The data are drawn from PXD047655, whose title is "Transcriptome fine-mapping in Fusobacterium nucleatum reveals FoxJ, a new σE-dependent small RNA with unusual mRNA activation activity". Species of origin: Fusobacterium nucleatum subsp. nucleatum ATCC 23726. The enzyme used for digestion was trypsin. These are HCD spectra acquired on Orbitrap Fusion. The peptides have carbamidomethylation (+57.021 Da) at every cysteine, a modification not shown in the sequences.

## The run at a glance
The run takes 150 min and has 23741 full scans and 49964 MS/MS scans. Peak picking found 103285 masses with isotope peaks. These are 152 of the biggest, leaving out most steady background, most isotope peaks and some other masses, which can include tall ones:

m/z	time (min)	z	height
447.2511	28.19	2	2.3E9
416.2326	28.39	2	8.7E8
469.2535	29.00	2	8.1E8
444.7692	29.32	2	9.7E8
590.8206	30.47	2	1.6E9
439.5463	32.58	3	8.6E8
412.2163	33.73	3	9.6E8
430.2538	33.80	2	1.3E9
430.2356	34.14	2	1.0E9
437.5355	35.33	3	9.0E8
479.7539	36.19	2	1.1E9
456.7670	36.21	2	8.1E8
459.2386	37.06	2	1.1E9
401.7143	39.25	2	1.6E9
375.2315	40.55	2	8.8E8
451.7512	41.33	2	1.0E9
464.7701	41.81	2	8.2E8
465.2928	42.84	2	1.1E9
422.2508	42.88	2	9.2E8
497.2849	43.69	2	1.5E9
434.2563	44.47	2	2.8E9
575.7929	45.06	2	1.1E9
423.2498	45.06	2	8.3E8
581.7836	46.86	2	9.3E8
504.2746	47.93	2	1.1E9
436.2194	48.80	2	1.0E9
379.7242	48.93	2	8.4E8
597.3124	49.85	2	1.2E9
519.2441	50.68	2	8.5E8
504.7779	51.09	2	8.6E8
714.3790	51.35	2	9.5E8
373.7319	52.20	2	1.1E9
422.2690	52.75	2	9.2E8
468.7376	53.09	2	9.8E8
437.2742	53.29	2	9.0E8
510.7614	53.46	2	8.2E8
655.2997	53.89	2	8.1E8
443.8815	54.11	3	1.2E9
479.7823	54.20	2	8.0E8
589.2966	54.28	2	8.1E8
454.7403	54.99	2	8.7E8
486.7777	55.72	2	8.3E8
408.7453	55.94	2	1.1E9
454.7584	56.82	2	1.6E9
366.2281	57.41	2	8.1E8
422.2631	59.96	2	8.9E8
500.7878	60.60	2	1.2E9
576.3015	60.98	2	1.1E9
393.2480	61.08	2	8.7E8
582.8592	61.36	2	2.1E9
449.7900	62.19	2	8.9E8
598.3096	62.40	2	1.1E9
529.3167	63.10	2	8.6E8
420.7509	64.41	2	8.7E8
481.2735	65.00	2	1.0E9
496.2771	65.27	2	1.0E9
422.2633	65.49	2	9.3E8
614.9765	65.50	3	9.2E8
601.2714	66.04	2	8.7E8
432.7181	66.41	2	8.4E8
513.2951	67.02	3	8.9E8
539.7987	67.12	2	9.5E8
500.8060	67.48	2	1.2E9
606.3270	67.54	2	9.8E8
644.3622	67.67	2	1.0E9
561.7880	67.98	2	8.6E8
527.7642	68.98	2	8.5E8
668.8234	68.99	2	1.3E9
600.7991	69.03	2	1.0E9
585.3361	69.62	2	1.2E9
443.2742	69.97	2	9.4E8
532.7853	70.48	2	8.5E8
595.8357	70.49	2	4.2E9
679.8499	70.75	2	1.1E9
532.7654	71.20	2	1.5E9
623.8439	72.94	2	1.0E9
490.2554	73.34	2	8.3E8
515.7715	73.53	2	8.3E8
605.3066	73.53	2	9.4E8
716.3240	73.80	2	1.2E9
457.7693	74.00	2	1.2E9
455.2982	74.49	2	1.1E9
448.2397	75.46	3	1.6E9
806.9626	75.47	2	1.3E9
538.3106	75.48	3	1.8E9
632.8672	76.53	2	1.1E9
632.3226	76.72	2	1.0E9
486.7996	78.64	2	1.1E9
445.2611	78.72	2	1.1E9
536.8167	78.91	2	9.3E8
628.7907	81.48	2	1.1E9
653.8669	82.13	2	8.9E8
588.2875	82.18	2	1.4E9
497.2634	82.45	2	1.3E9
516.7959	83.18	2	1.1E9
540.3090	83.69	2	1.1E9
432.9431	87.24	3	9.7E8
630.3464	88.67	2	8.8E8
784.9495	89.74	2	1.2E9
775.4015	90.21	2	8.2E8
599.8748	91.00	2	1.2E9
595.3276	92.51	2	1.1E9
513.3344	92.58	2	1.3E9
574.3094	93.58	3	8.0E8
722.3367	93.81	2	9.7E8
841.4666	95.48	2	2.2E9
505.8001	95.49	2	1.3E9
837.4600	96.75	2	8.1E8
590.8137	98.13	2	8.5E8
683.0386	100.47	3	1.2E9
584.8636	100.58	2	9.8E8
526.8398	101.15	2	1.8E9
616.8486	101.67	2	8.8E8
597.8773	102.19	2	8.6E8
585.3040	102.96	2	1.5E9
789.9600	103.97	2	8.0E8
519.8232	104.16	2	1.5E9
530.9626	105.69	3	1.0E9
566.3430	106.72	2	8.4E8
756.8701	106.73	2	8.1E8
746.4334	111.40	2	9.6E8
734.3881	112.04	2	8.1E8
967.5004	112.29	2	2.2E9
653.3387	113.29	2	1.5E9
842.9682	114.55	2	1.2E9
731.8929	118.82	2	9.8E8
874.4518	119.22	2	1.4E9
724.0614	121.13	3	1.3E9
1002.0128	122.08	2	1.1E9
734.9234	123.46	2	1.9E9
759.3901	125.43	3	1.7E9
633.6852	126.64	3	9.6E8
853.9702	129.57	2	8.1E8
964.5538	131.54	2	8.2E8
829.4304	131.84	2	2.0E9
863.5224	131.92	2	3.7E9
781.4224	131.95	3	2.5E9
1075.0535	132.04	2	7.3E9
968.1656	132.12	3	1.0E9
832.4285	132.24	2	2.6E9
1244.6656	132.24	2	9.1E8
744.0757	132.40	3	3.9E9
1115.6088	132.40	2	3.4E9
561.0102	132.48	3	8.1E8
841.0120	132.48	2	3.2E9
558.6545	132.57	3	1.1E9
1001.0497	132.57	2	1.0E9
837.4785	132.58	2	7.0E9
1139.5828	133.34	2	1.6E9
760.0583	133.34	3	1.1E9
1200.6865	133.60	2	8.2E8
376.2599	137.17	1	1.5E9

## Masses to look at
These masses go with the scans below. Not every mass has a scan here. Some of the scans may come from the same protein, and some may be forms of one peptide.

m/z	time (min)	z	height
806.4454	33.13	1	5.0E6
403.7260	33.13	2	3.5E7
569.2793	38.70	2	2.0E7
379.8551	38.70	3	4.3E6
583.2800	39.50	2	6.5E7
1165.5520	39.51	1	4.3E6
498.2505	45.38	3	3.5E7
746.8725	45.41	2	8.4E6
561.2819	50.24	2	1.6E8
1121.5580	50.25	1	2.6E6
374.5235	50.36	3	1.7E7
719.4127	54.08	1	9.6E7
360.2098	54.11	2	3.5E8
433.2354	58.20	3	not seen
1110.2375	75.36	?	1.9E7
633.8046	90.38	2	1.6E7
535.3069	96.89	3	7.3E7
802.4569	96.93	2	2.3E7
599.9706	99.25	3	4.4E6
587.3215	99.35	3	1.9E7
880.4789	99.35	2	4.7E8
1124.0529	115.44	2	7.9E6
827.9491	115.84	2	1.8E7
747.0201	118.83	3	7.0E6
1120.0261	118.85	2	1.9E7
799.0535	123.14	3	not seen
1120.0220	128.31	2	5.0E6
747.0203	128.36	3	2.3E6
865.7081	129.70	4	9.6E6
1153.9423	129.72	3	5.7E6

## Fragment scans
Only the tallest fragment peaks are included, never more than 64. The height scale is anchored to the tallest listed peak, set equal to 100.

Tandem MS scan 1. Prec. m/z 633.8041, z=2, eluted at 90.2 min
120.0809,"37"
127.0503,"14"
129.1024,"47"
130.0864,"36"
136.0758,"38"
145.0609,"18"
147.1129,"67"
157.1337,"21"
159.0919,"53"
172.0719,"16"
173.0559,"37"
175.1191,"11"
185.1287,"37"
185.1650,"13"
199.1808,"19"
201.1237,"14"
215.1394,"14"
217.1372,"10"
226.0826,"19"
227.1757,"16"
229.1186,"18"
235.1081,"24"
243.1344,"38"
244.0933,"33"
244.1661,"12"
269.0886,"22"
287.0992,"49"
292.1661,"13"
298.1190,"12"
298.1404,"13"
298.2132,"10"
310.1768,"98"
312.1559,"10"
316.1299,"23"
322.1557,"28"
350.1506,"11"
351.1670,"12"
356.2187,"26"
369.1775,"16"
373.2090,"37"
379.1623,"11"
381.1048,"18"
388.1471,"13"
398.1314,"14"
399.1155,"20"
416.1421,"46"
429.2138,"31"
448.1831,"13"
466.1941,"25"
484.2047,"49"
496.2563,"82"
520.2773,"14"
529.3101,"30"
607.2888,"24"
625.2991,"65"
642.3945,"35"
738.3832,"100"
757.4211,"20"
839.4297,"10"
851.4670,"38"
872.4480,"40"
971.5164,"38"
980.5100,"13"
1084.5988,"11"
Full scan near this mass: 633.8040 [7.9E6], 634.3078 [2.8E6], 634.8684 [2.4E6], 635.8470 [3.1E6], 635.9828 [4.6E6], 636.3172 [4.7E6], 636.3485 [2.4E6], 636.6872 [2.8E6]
Candidates:
#1 DGNEIIEWYK [0.99]
Fragment ions:
738.3832  y5
310.1768  y2
496.2563  y3
147.1129  y1
625.2991  y4
159.0919  imm W
287.0992  b3
129.1024  y1-18
416.1421  b4
243.1344  internal EI
851.4670  y6
136.0758  imm Y
173.0559  b2
130.0864  y1-17
244.0933  internal NE
429.2138  internal IEW
322.1557  internal WY-28
356.2187  internal EII
607.2888  y4-18
316.1299  internal EW
269.0886  b3-18
399.1155  b4-17
226.0826  internal NE-18
199.1808  internal II-28
145.0609  a2
172.0719  internal GN
227.1757  internal II
215.1394  internal EI-28
398.1314  b4-18
980.5100  y7
292.1661  y2-18
388.1471  a4
298.1190  internal EW-18
350.1506  internal WY

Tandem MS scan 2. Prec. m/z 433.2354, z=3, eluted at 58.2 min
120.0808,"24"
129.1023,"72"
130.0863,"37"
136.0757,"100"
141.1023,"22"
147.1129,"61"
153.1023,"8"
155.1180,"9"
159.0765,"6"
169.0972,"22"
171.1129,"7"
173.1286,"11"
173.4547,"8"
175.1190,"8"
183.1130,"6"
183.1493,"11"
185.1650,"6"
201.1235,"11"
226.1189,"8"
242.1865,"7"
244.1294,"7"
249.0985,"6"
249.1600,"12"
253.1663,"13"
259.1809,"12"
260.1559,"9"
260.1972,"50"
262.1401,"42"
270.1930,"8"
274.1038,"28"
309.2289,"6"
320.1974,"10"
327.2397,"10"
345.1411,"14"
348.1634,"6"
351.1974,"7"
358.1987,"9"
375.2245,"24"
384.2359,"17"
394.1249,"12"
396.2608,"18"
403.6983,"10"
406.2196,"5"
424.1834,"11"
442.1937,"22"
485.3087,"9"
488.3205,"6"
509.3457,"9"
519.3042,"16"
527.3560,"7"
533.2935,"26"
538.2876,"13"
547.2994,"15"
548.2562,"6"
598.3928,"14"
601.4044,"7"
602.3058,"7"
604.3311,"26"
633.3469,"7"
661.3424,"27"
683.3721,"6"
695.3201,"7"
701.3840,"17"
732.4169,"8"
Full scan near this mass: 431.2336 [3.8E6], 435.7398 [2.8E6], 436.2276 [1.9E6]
Candidates:
#1 IRNYNVYLDK [0.99]
Fragment ions:
136.0757  imm Y
129.1023  y1-18
147.1129  y1
262.1401  y2
130.0863  y1-17
661.3424  b5
375.2245  y3
384.2359  b3
519.3042  a4
547.2994  b4
538.2876  y4
253.1663  b2-17
358.1987  y3-17
270.1930  b2
244.1294  y2-18
633.3469  a5
548.2562  internal RNYN

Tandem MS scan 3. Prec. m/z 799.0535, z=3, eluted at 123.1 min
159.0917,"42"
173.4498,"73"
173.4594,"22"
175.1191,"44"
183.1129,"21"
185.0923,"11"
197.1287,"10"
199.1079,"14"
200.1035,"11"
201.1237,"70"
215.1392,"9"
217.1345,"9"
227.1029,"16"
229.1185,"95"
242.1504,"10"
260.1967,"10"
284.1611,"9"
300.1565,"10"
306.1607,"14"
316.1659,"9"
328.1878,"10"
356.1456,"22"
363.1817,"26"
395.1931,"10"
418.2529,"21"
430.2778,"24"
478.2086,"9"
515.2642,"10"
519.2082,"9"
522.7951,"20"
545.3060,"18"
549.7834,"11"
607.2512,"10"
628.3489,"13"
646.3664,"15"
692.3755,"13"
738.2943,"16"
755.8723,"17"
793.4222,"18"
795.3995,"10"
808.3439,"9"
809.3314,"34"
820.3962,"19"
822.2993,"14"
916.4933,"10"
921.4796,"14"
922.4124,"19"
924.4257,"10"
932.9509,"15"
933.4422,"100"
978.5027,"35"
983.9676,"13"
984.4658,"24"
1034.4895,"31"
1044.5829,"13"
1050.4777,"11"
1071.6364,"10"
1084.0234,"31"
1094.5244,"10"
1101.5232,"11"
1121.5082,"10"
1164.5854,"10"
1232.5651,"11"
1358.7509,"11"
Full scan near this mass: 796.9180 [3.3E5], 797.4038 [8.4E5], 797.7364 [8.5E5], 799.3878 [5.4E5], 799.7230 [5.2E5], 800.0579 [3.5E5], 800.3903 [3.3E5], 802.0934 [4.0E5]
Candidates:
#1 VEVTTPEEYMGDIIGDLN[Deamidated]SRR [0.95]
Fragment ions:
933.4422  y16^2
229.1185  b2
201.1237  a2
175.1191  y1
1084.0234  y19^2
1034.4895  y18^2
984.4658  y17^2 M+1
356.1456  internal PEE
418.2529  y3
522.7951  y9^2
820.3962  y14^2
755.8723  y13^2
227.1029  internal PE
646.3664  y5
199.1079  internal TP
1044.5829  y9
983.9676  y17^2
628.3489  y5-18
300.1565  internal TTP
328.1878  b3
519.2082  internal PEEY

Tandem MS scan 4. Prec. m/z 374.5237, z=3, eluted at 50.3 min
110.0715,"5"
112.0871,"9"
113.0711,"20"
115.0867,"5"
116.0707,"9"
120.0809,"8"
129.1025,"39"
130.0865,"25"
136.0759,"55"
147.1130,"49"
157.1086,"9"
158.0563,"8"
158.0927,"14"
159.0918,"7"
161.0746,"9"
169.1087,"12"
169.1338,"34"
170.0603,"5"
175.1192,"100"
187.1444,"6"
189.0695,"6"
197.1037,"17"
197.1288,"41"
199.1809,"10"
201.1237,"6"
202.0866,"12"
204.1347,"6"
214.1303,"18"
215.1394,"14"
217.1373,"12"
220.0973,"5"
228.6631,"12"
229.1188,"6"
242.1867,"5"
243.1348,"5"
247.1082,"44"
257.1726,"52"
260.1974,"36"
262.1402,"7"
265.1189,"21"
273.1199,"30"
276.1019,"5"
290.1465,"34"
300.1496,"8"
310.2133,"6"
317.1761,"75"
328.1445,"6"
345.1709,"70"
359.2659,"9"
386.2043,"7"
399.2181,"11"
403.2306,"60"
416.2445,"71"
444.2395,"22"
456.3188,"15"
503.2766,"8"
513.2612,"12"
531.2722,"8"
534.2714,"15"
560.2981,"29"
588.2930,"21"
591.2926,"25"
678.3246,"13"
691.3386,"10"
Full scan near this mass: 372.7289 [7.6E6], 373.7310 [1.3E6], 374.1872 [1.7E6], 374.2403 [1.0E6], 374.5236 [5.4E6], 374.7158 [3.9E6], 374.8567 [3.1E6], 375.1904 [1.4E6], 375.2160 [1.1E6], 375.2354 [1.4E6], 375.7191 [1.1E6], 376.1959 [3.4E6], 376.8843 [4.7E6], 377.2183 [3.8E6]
Candidates:
#1 RGMVSGMIDR [0.99]
Fragment ions:
175.1192  y1
317.1761  a3
416.2445  a4
345.1709  b3
403.2306  y3
290.1465  y2
273.1199  y2-17
560.2981  a6
591.2926  y5
444.2395  b4
588.2930  b6
214.1303  b2
197.1037  b2-17
534.2714  y4
158.0927  y1-17
678.3246  y6
513.2612  b5-18
157.1086  y1-18
161.0746  internal GM-28
112.0871  imm R-17
503.2766  a5
531.2722  b5
386.2043  y3-17
201.1237  internal ID-28
328.1445  b3-17
229.1188  internal ID
189.0695  internal GM
276.1019  internal SGM

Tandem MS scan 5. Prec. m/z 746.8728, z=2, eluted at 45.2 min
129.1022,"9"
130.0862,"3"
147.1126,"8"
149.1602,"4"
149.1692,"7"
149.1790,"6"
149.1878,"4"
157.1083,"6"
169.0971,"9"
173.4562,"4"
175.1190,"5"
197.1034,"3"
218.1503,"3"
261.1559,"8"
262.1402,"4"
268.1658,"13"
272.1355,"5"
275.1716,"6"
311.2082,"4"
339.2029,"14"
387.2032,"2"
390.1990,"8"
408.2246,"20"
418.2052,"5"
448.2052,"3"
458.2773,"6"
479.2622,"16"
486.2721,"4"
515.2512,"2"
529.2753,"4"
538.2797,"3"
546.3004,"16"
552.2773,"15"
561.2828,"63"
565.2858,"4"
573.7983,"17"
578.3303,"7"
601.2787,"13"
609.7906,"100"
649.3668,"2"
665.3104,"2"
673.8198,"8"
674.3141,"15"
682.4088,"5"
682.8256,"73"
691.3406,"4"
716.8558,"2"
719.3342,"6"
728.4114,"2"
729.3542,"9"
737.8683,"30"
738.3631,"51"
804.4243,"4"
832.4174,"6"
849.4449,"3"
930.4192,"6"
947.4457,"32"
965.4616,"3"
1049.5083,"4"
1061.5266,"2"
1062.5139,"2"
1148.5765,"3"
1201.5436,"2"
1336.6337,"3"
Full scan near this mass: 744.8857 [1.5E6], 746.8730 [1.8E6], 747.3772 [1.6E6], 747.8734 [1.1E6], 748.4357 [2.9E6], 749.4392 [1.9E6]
Candidates:
#1 RGMVSGMIDRN[Deamidated]GAK [0.99]
Fragment ions:
609.7906  b11^2
738.3631  parent-17^2
947.4457  b9
737.8683  parent-18^2
546.3004  y5
552.2773  b10^2
601.2787  b11-17^2
129.1022  y1-18
147.1126  y1
673.8198  b13^2
390.1990  y4
832.4174  b8
275.1716  y3
719.3342  b7
930.4192  b9-17
272.1355  internal DR
804.4243  a8
529.2753  y5-17
1049.5083  y10
691.3406  a7
197.1034  b2-17
1336.6337  y13
130.0862  y1-17
218.1503  y2
1148.5765  y11
665.3104  b13-17^2
1201.5436  b11-17

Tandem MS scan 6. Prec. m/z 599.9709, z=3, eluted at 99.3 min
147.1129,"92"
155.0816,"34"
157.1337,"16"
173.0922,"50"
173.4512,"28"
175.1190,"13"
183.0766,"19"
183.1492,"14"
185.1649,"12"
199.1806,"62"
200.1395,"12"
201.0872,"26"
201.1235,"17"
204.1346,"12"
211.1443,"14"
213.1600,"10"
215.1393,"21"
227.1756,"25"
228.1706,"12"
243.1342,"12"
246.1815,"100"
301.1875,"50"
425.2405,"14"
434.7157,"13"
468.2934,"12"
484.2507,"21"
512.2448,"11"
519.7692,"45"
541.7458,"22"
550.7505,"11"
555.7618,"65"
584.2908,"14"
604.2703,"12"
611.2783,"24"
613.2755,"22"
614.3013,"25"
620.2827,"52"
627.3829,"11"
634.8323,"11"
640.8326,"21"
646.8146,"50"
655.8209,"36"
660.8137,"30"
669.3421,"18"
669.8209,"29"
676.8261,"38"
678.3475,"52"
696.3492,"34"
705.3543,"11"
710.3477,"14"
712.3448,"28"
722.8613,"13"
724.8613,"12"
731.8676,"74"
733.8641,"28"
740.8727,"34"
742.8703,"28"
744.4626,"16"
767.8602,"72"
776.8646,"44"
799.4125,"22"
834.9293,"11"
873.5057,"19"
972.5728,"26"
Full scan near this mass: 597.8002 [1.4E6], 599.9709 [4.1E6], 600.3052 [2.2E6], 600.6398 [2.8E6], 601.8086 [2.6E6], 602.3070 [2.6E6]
Candidates: no reliable match

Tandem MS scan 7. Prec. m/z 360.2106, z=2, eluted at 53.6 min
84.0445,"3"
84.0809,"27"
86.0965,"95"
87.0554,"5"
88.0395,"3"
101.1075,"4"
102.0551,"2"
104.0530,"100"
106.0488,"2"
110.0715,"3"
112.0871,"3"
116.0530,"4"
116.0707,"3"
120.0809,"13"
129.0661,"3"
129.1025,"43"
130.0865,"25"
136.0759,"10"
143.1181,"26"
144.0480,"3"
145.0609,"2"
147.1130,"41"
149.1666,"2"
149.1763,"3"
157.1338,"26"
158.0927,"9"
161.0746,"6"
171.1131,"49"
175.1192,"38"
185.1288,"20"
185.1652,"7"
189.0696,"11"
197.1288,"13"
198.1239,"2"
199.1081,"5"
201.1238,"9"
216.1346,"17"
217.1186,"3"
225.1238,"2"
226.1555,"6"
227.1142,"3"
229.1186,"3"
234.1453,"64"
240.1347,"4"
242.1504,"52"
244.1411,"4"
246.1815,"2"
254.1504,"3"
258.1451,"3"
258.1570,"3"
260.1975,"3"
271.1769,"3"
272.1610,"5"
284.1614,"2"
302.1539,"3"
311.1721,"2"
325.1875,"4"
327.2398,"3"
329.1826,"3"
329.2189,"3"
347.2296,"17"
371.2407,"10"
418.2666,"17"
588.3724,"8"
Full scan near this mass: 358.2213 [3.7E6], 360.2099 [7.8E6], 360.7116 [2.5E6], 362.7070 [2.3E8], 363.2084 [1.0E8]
Candidates:
#1 MGIALSK [0.99]
Fragment ions:
104.0530  imm M
86.0965  imm L/I
234.1453  y2
242.1504  internal GIA
171.1131  internal GI
129.1025  y1-18
147.1130  y1
84.0809  imm K-17
143.1181  internal GI-28
157.1338  internal IA-28
130.0865  y1-17
185.1288  internal IA
216.1346  y2-18
418.2666  y4
347.2296  y3
189.0696  b2
201.1238  y4-17^2
588.3724  y6
161.0746  a2
272.1610  internal ALS
101.1075  imm K
254.1504  internal ALS-18
217.1186  y2-17
329.2189  y3-18
302.1539  b3

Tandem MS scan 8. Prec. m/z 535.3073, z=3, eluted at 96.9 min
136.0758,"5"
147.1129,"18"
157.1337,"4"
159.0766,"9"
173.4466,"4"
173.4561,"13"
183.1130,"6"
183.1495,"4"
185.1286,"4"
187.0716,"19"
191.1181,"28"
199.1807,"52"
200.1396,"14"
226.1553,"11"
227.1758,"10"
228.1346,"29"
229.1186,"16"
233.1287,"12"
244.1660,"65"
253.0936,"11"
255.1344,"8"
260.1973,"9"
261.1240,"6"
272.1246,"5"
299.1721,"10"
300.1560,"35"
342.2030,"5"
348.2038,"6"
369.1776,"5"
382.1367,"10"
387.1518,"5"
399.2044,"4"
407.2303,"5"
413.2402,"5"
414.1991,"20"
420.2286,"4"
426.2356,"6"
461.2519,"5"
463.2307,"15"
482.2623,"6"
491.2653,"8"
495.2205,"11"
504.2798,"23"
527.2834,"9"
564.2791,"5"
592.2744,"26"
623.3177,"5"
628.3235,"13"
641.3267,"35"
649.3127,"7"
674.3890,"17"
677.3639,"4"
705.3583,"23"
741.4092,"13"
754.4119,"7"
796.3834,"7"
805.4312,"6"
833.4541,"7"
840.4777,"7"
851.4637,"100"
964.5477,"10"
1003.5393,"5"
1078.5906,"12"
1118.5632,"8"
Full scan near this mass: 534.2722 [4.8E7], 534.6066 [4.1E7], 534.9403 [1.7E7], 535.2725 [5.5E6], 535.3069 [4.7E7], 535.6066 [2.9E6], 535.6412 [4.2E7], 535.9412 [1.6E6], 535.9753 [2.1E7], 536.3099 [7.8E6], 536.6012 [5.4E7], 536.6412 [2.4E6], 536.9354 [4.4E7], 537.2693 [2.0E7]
Candidates:
#1 ILDALNIPIHDELK [0.99]
Fragment ions:
851.4637  y7
199.1807  a2
300.1560  internal LDA
641.3267  y5
592.2744  internal PIHDE
705.3583  internal PIHDEL
414.1991  internal DALN
147.1129  y1
463.2307  internal PIHD
1078.5906  y9
495.2205  internal IHDE
227.1758  b2
382.1367  internal HDE
299.1721  internal ALN
964.5477  y8
260.1973  y2
833.4541  y7-18
754.4119  y6
426.2356  y7^2
348.2038  internal PIH
413.2402  b4
342.2030  b3
623.3177  y5-18
Likely also present: KFGQMGFMGLPYPK [z=3] - y2 244.1660, y3 407.2303, b4 461.2519, y4 504.2798, b6 649.3127, y6 674.3890, b7 796.3834, y7 805.4312

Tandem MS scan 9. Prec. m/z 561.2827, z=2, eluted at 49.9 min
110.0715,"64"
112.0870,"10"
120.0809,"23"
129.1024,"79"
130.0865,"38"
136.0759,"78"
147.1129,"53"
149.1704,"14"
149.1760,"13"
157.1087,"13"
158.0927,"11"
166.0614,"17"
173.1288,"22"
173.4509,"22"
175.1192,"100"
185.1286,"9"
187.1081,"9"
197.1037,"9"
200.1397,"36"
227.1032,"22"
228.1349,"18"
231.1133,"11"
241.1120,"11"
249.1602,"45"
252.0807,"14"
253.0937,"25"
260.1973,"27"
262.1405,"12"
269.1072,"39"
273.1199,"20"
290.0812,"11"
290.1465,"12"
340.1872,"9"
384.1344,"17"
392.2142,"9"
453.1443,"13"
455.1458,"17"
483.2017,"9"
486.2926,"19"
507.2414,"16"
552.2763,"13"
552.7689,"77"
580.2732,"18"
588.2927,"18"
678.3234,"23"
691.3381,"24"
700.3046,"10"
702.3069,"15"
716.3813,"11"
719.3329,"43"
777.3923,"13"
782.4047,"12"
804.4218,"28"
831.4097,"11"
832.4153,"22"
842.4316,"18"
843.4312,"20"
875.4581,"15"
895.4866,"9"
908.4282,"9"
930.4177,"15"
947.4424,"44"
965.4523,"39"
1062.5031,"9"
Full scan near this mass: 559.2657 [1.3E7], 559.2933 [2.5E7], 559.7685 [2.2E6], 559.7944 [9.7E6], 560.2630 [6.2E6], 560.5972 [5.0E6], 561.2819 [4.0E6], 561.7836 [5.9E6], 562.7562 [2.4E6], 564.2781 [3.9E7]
Same neutral mass as scan 4, in a different charge state and at about the same time. The peaks in common include scan 4's b6, y1, y2 and y6.
Candidates:
#1 RGMVSGMIDR [0.99]
Fragment ions:
175.1192  y1
552.7689  parent-17^2
947.4424  b9
719.3329  b7
965.4523  y9
804.4218  a8
691.3381  a7
678.3234  y6
832.4153  b8
273.1199  y2-17
588.2927  b6
702.3069  b7-17
930.4177  b9-17
157.1087  y1-18
552.2763  parent-18^2
777.3923  y7
290.1465  y2
158.0927  y1-17
112.0870  imm R-17
197.1037  b2-17
908.4282  y8

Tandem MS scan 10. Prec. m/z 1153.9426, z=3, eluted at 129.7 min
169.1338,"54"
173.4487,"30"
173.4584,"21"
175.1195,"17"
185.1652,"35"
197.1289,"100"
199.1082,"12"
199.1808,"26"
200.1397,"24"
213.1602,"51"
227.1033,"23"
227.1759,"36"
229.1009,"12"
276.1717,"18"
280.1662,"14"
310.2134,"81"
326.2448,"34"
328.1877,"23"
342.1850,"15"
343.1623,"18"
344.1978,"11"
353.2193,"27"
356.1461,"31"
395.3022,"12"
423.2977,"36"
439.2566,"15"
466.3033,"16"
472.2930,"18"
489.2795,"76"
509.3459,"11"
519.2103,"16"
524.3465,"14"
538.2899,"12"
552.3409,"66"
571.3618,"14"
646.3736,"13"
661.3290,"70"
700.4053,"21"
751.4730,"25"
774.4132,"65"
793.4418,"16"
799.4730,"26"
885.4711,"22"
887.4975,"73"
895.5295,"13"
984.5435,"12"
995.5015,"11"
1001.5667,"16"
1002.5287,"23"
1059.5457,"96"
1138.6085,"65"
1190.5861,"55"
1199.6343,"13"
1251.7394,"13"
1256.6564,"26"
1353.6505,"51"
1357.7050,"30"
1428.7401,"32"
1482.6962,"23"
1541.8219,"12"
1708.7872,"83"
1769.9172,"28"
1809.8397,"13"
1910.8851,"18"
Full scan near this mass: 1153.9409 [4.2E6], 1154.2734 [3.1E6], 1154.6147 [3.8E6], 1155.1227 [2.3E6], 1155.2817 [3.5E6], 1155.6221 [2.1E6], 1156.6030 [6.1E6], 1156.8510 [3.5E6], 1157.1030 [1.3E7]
Candidates:
#1 AKPVILEPVFKVEVTTPEEYMGDIIGDLNSR [0.99]
Fragment ions:
1059.5457  y10
1708.7872  y15
310.2134  internal PVI
489.2795  y4
887.4975  y8
661.3290  y6
552.3409  internal PVILE
774.4132  y7
1190.5861  y11
1353.6505  y12
423.2977  internal PVIL
326.2448  internal VIL
356.1461  internal PEE
751.4730  b7
200.1397  b2
1482.6962  y13
328.1877  internal VEV
1002.5287  y9
700.4053  internal PVFKVE
1910.8851  y17
472.2930  internal PVFK
343.1623  internal DLN
175.1195  y1
519.2103  internal PEEY
439.2566  internal LEPV
280.1662  b3-17
571.3618  internal PVFKV
1809.8397  y16
344.1978  internal PVF
509.3459  b5

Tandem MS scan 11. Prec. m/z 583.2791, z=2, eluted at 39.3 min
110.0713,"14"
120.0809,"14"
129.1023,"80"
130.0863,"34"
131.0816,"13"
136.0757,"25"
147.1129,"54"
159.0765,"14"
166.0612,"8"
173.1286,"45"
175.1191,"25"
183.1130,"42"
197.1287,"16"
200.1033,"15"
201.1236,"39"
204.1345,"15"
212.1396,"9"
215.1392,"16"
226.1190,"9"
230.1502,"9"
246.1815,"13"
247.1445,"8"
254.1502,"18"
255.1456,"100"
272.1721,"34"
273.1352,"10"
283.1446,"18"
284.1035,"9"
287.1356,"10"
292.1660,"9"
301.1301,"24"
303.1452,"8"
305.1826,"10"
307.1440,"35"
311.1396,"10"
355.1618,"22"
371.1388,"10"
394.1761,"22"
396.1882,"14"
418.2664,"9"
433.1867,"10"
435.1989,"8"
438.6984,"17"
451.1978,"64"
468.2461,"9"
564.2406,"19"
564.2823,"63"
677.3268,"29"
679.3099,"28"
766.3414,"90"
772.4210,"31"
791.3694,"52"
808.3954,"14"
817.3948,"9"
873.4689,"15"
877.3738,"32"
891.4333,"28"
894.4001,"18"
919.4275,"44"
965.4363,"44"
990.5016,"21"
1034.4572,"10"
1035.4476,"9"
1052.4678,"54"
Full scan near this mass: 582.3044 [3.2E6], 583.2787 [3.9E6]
Candidates:
#1 ISAQSDLGSCK [0.99]
Fragment ions:
766.3414  y7
129.1023  y1-18
451.1978  y4
564.2823  y5
1052.4678  y10
147.1129  y1
173.1286  a2
965.4363  y9
183.1130  b2-18
201.1236  b2
307.1440  y2
130.0863  y1-17
877.3738  y8-17
679.3099  y6
394.1761  y3
254.1502  b3-18
894.4001  y8
438.6984  y8-18^2
200.1033  internal AQ
159.0765  internal SA
131.0816  internal SA-28
287.1356  internal SAQ
433.1867  y4-18
1034.4572  y10-18
1035.4476  y10-17

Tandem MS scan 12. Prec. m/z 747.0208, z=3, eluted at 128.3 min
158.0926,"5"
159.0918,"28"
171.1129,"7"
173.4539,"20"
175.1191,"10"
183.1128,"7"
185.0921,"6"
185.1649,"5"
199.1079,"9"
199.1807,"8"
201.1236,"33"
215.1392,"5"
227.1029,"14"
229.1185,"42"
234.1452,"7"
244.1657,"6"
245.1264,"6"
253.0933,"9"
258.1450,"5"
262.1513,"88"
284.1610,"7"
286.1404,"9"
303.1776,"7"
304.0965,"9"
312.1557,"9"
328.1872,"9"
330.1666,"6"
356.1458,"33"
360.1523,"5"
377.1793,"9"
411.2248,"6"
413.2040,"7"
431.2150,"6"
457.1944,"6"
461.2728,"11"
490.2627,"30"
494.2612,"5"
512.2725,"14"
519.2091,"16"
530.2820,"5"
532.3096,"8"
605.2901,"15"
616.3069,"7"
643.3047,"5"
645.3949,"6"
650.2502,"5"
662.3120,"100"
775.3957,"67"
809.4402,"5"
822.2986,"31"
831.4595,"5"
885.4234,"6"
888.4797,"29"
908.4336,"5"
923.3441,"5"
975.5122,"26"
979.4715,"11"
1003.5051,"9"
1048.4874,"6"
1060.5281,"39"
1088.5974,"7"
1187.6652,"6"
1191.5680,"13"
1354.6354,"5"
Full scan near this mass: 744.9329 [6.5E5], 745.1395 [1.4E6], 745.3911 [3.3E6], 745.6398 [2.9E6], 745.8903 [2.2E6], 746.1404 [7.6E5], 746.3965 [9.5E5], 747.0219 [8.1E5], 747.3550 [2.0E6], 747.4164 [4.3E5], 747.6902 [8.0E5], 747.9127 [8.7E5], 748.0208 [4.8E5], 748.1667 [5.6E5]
Against scan 3, the neutral mass is about 156.10 Da lighter. Shared peaks include that scan's b2, b3 and y1. Moved by the same mass: that scan's y3 to 262.1513 (y2 here), y5 to 490.2627 (y4 here), y9 to 888.4797 (y8 here).
Candidates:
#1 VEVTTPEEYMGDIIGDLN[Deamidated]SR [0.99]
Fragment ions:
662.3120  y6
262.1513  y2
775.3957  y7
229.1185  b2
1060.5281  y10
356.1458  internal PEE
201.1236  a2
490.2627  y4
888.4797  y8
519.2091  internal PEEY
605.2901  y5
227.1029  internal PE
512.2725  b5-18
1191.5680  y11
175.1191  y1
377.1793  y3
328.1872  b3
199.1079  internal TP
286.1404  internal GDI
1003.5051  y9
304.0965  internal MGD
312.1557  internal EVT-18
171.1129  internal IG
431.2150  internal EVTT
330.1666  internal EVT
411.2248  b4-18
1048.4874  b9
245.1264  y2-17
885.4234  b8
457.1944  internal TPEE
650.2502  internal PEEYM
1354.6354  y12
360.1523  y3-17
530.2820  b5
158.0926  y1-17

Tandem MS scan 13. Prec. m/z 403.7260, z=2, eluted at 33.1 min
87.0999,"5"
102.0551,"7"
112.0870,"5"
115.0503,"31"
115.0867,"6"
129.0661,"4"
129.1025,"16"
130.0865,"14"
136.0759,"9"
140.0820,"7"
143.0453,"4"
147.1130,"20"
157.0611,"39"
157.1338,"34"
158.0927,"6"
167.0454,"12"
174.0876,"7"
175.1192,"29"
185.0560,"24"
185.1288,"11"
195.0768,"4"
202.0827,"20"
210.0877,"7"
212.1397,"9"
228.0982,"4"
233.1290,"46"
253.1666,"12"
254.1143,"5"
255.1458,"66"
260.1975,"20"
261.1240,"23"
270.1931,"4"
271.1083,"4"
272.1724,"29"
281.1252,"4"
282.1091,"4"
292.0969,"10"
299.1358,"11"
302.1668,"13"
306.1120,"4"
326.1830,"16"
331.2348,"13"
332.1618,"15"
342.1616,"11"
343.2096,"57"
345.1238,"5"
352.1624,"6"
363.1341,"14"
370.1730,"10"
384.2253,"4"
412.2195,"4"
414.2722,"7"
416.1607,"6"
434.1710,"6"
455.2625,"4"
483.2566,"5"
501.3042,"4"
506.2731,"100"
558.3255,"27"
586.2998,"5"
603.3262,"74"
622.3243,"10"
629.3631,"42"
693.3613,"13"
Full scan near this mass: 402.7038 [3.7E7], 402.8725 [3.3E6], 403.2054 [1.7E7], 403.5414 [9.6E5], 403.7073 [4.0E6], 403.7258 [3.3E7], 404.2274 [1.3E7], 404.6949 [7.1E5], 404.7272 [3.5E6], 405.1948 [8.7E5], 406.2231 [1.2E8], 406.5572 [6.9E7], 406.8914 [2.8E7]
Candidates:
#1 IAGSM[Oxidation]ALK [0.90]
Fragment ions:
629.3631  y7-64
157.1338  a2
558.3255  y6-64
147.1130  y1
260.1975  y2
129.1025  y1-18
130.0865  y1-17
693.3613  y7
331.2348  y3
185.1288  b2
622.3243  y6
414.2722  y4-64
483.2566  b6-64
412.2195  b5-64
501.3042  y5-64

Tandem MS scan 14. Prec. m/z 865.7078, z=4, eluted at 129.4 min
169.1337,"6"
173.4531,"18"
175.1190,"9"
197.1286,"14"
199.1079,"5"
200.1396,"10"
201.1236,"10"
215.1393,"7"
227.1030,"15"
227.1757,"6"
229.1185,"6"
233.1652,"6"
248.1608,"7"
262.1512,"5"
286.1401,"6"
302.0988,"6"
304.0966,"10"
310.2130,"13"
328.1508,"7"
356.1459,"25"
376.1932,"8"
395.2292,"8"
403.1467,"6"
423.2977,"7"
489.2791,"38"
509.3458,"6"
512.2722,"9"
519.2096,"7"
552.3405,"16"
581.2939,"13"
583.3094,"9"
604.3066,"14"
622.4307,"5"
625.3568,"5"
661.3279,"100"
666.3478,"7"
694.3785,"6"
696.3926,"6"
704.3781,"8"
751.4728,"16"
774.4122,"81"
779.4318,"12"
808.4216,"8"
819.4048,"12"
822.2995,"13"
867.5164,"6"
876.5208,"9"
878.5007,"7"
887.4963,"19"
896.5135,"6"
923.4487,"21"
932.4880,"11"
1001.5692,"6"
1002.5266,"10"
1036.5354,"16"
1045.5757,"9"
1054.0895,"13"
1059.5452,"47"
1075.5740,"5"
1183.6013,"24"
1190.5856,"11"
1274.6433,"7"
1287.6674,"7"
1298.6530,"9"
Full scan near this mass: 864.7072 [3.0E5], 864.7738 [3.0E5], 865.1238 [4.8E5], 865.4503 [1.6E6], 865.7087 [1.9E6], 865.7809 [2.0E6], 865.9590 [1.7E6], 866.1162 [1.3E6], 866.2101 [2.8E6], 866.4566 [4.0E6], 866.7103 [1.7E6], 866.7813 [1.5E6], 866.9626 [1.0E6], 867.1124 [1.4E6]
The same neutral mass as scan 10, at another charge and at about the same time. The peaks in common include scan 10's y1, y4, y6, y7, y8, y9, y10 and y11.
Candidates:
#1 AKPVILEPVFKVEVTTPEEYMGDIIGDLNSR [0.99]
Fragment ions:
661.3279  y6
774.4122  y7
1059.5452  y10
489.2791  y4
356.1459  internal PEE
887.4963  y8
751.4728  b7
552.3405  internal PVILE
227.1030  internal EP
197.1286  internal PV
604.3066  y5
310.2130  internal PVI
1054.0895  b19^2
1190.5856  y11
1002.5266  y9
201.1236  internal VT
200.1396  b2
304.0966  internal MGD
876.5208  b16^2
175.1190  y1
1045.5757  b19-17^2
376.1932  y3
328.1508  internal TPE
519.2096  internal PEEY
423.2977  internal PVIL
229.1185  internal VE
169.1337  internal PV-28
509.3458  b5
867.5164  b16-18^2
286.1401  internal GDI
227.1757  internal IL
262.1512  y2
199.1079  internal TP
622.4307  b6

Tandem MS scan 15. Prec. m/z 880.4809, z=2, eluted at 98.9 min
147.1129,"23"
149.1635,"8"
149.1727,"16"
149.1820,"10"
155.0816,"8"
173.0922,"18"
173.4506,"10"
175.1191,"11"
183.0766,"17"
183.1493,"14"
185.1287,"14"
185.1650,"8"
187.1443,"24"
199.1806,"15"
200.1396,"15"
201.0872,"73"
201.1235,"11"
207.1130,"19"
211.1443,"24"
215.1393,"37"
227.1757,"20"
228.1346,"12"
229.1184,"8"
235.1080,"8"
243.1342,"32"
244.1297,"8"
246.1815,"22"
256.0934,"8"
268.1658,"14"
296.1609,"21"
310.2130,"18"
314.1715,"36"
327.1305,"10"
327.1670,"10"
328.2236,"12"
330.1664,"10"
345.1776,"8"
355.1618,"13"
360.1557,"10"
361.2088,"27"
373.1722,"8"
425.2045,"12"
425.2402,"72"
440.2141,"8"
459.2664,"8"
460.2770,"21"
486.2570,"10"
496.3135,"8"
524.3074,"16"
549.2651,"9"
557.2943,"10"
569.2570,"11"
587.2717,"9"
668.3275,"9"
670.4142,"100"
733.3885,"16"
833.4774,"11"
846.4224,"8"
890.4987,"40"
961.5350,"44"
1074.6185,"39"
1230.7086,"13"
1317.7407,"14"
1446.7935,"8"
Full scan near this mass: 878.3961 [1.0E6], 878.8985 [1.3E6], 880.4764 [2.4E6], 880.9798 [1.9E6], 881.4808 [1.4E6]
Candidates:
#1 EALESGVIAGYPLVDVK [0.99]
Fragment ions:
670.4142  y6
201.0872  b2
425.2402  internal PLVD
961.5350  y9
890.4987  y8
1074.6185  y10
215.1393  internal LE-28
314.1715  b3
243.1342  internal LE
361.2088  y3
211.1443  internal PL
147.1129  y1
246.1815  y2
296.1609  b3-18
460.2770  y4
173.0922  a2
310.2130  internal PLV
183.0766  b2-18
524.3074  internal PLVDV
185.1287  internal AL
1317.7407  y13
183.1493  internal PL-28
1230.7086  y12
425.2045  b4-18
833.4774  y7
569.2570  b6-18
330.1664  internal LES
587.2717  b6
668.3275  b7-18
373.1722  internal ESGV
1446.7935  y14
244.1297  internal SGV

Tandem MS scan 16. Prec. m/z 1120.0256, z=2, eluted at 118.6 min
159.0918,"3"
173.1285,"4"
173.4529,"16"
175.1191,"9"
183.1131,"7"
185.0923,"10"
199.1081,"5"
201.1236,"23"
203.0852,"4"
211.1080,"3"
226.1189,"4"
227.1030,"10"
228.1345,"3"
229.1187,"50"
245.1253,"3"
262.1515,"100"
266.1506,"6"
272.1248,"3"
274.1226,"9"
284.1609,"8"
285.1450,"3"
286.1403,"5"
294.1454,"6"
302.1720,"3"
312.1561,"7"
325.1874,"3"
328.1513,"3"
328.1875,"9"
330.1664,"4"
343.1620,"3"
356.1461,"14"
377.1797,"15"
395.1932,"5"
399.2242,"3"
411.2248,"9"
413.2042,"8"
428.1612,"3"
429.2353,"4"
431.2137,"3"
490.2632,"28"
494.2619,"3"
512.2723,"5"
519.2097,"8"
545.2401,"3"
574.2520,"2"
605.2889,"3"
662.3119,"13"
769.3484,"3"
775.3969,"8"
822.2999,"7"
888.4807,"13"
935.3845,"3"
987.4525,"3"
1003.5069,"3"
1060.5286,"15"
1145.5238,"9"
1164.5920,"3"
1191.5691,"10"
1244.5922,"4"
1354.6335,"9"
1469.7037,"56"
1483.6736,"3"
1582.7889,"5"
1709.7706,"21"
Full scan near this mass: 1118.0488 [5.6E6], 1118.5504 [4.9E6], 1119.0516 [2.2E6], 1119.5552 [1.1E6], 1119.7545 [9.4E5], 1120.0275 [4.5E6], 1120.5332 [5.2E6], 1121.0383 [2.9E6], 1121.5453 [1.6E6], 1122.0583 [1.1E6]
The same neutral mass as scan 12, in a different charge state, but 10 min earlier. Recurring here: that scan's y5, y6, y7, y8, y9, y10, y11 and y12.
Candidates:
#1 VEVTTPEEYMGDIIGDLN[Deamidated]SR [0.99]
Fragment ions:
262.1515  y2
229.1187  b2
490.2632  y4
201.1236  a2
1709.7706  y15
377.1797  y3
1060.5286  y10
356.1461  internal PEE
888.4807  y8
662.3119  y6
227.1030  internal PE
1191.5691  y11
175.1191  y1
328.1875  b3
1354.6335  y12
411.2248  b4-18
519.2097  internal PEEY
775.3969  y7
284.1609  internal VTT-18
312.1561  internal EVT-18
512.2723  b5-18
199.1081  internal TP
286.1403  internal GDI
330.1664  internal EVT
429.2353  b4
1003.5069  y9
211.1080  b2-18
431.2137  internal EVTT
1483.6736  y13
245.1253  y2-17
328.1513  internal TPE
605.2889  y5
302.1720  internal VTT
399.2242  internal VTTP

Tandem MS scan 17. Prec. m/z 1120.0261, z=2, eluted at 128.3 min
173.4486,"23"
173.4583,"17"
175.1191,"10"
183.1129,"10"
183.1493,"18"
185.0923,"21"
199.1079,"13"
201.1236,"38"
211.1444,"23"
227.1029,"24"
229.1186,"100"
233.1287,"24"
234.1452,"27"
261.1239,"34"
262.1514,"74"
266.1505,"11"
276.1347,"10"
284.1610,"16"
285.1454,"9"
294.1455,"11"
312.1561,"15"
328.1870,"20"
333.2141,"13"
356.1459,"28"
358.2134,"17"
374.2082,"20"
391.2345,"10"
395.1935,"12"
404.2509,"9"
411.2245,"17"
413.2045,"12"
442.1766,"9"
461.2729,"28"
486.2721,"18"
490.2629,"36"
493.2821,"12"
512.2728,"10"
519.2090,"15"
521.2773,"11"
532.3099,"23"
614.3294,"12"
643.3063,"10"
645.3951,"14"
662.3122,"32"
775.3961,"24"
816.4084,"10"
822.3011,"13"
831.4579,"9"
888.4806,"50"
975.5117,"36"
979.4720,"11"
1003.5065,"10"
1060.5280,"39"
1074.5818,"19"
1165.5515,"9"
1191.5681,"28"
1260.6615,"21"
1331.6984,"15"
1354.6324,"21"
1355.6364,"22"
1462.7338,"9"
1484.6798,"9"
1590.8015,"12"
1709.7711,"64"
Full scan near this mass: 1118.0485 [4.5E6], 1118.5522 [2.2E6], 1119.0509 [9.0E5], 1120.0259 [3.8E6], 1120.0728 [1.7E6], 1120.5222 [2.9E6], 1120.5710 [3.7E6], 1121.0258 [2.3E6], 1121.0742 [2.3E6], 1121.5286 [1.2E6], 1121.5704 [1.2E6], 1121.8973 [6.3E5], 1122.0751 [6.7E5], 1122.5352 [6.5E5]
The same precursor as scan 16, but 10 min later. Shared peaks include scan 16's y6, y7, y8, y9, y10, y11, y12 and y15.
Candidates:
#1 VEVTTPEEYMGDIIGDLN[Deamidated]SR [0.99]
Fragment ions:
229.1186  b2
262.1514  y2
1709.7711  y15
888.4806  y8
1060.5280  y10
201.1236  a2
490.2629  y4
662.3122  y6
1191.5681  y11
356.1459  internal PEE
775.3961  y7
227.1029  internal PE
1355.6364  y12 M+1
1354.6324  y12
328.1870  b3
411.2245  b4-18
519.2090  internal PEEY
199.1079  internal TP
175.1191  y1
512.2728  b5-18
1003.5065  y9

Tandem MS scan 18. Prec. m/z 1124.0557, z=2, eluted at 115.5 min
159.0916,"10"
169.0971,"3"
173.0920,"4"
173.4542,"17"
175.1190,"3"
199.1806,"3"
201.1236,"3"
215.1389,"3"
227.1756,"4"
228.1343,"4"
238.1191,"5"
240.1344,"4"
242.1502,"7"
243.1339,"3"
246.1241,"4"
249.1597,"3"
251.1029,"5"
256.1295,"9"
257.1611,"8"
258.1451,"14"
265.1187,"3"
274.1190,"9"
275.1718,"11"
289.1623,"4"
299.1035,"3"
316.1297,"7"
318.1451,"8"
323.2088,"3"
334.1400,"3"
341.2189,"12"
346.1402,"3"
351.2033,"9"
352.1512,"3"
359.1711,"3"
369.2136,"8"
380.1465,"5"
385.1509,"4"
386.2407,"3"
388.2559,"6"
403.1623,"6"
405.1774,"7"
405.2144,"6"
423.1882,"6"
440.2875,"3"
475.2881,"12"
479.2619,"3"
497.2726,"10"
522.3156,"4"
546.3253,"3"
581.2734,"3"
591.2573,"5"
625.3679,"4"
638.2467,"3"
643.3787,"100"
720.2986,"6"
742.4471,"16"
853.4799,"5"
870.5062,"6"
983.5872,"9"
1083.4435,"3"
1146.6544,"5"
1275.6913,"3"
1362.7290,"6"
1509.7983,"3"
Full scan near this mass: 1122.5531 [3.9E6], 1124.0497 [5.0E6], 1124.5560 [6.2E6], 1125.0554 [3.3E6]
Candidates:
#1 ATYSWEFSEYLQVPASIQK [0.99]
Fragment ions:
643.3787  y6
742.4471  y7
258.1451  y2-17
475.2881  y4
341.2189  internal LQV
275.1718  y2
497.2726  internal PASIQ
159.0916  imm W
274.1190  internal SW
983.5872  y9
256.1295  internal PAS
318.1451  b3-18
369.2136  internal PASI
257.1611  y2-18
242.1502  internal LQ
405.1774  b4-18
316.1297  internal WE
423.1882  b4
870.5062  y8
388.2559  y3
403.1623  internal SWE
1362.7290  y12
720.2986  b6-18
405.2144  internal YLQ
251.1029  internal YS
238.1191  internal PAS-18
591.2573  b5-18
853.4799  y8-17
380.1465  internal SEY
1146.6544  y10
625.3679  y6-18
228.1343  internal QV
173.0920  b2
246.1241  internal SW-28
385.1509  internal SWE-18
1509.7983  y13
169.0971  internal PA
546.3253  y5
201.1236  internal SI
265.1187  internal TY
1275.6913  y11
334.1400  internal TYS-18
1083.4435  b9-18
352.1512  internal TYS

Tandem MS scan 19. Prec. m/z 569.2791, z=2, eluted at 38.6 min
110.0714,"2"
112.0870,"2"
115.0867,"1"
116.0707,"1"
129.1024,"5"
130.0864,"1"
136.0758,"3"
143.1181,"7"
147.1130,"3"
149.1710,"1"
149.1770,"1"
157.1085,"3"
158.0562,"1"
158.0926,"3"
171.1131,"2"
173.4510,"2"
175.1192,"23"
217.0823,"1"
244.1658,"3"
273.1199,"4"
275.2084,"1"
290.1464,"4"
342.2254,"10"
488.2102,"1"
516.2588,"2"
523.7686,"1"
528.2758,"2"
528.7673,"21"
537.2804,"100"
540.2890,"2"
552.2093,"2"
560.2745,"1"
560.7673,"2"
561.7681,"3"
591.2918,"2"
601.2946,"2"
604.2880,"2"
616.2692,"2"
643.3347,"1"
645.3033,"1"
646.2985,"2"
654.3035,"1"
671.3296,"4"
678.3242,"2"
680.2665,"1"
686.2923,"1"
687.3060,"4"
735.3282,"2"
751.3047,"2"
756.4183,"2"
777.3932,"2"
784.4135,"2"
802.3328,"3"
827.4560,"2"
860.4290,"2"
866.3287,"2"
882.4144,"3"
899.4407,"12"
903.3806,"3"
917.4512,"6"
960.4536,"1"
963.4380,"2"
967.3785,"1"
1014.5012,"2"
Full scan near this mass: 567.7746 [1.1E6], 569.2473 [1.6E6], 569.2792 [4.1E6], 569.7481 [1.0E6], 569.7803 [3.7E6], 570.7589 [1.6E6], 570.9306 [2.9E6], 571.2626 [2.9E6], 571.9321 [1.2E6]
Compared with scan 9, this peptide measures about 15.99 Da heavier. Recurring here: that scan's y1, y2, y6 and y7. Shifted by that mass: that scan's b6 to 604.2880, b7 to 735.3282, b9 to 963.4380.
Candidates:
#1 RGM[Oxidation]VSGMIDR [0.99]
Fragment ions:
537.2804  parent-64^2
175.1192  y1
899.4407  b9-64
917.4512  y9-64
671.3296  b7-64
290.1464  y2
273.1199  y2-17
158.0926  y1-17
157.1085  y1-18
784.4135  b8-64
112.0870  imm R-17
678.3242  y6
560.7673  parent-17^2
735.3282  b7
777.3932  y7
516.2588  y4-18
604.2880  b6
963.4380  b9
860.4290  y8-64
540.2890  b6-64
591.2918  y5
560.2745  parent-18^2

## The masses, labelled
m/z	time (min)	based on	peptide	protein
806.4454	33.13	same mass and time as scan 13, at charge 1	IAGSM[Oxidation]ALK	fusA
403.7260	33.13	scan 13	IAGSM[Oxidation]ALK	fusA
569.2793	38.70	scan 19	RGM[Oxidation]VSGMIDR	fusA
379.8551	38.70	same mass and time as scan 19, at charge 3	RGM[Oxidation]VSGMIDR	fusA
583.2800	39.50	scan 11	ISAQSDLGSCK	Uncharacterized protein (D5REW8)
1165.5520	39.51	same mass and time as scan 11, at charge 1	ISAQSDLGSCK	Uncharacterized protein (D5REW8)
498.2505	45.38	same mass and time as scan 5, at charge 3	RGMVSGMIDRN[Deamidated]GAK	fusA
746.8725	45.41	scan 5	RGMVSGMIDRN[Deamidated]GAK	fusA
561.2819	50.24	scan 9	RGMVSGMIDR	fusA
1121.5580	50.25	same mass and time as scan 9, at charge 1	RGMVSGMIDR	fusA
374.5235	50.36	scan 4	RGMVSGMIDR	fusA
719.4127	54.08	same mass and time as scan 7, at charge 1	MGIALSK	fusA
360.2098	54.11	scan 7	MGIALSK	fusA
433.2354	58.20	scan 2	IRNYNVYLDK	Uncharacterized protein (D5REW8)
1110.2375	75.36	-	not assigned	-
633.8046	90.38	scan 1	DGNEIIEWYK	Uncharacterized protein (D5REW8)
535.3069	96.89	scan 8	ILDALNIPIHDELK	Uncharacterized protein (D5REW8)
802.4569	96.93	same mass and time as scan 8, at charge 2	ILDALNIPIHDELK	Uncharacterized protein (D5REW8)
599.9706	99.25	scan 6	not assigned	-
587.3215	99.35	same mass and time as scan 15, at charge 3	EALESGVIAGYPLVDVK	fusA
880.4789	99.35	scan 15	EALESGVIAGYPLVDVK	fusA
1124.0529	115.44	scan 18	ATYSWEFSEYLQVPASIQK	fusA
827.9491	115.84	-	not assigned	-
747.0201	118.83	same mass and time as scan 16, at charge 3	VEVTTPEEYMGDIIGDLN[Deamidated]SR	fusA
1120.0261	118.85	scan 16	VEVTTPEEYMGDIIGDLN[Deamidated]SR	fusA
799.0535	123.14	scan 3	VEVTTPEEYMGDIIGDLN[Deamidated]SRR	fusA
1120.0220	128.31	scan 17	VEVTTPEEYMGDIIGDLN[Deamidated]SR	fusA
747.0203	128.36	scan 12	VEVTTPEEYMGDIIGDLN[Deamidated]SR	fusA
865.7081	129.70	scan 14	AKPVILEPVFKVEVTTPEEYMGDIIGDLNSR	fusA
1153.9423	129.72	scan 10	AKPVILEPVFKVEVTTPEEYMGDIIGDLNSR	fusA

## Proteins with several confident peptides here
- Scans 1, 2, 8 and 11: 4 peptides of Uncharacterized protein (HMPREF0397_1753, D5REW8). These scans cover residues 56-66, 70-93 and 109-118 of its 157 residues.
- Scans 3, 4, 5, 7, 9, 10, 12, 13, 14, 15, 16, 17, 18 and 19: 9 peptides of Elongation factor G (fusA, Q8R602). These scans cover residues 425-431, 548-564, 584-591, 597-641 and 667-685 of its 693 residues.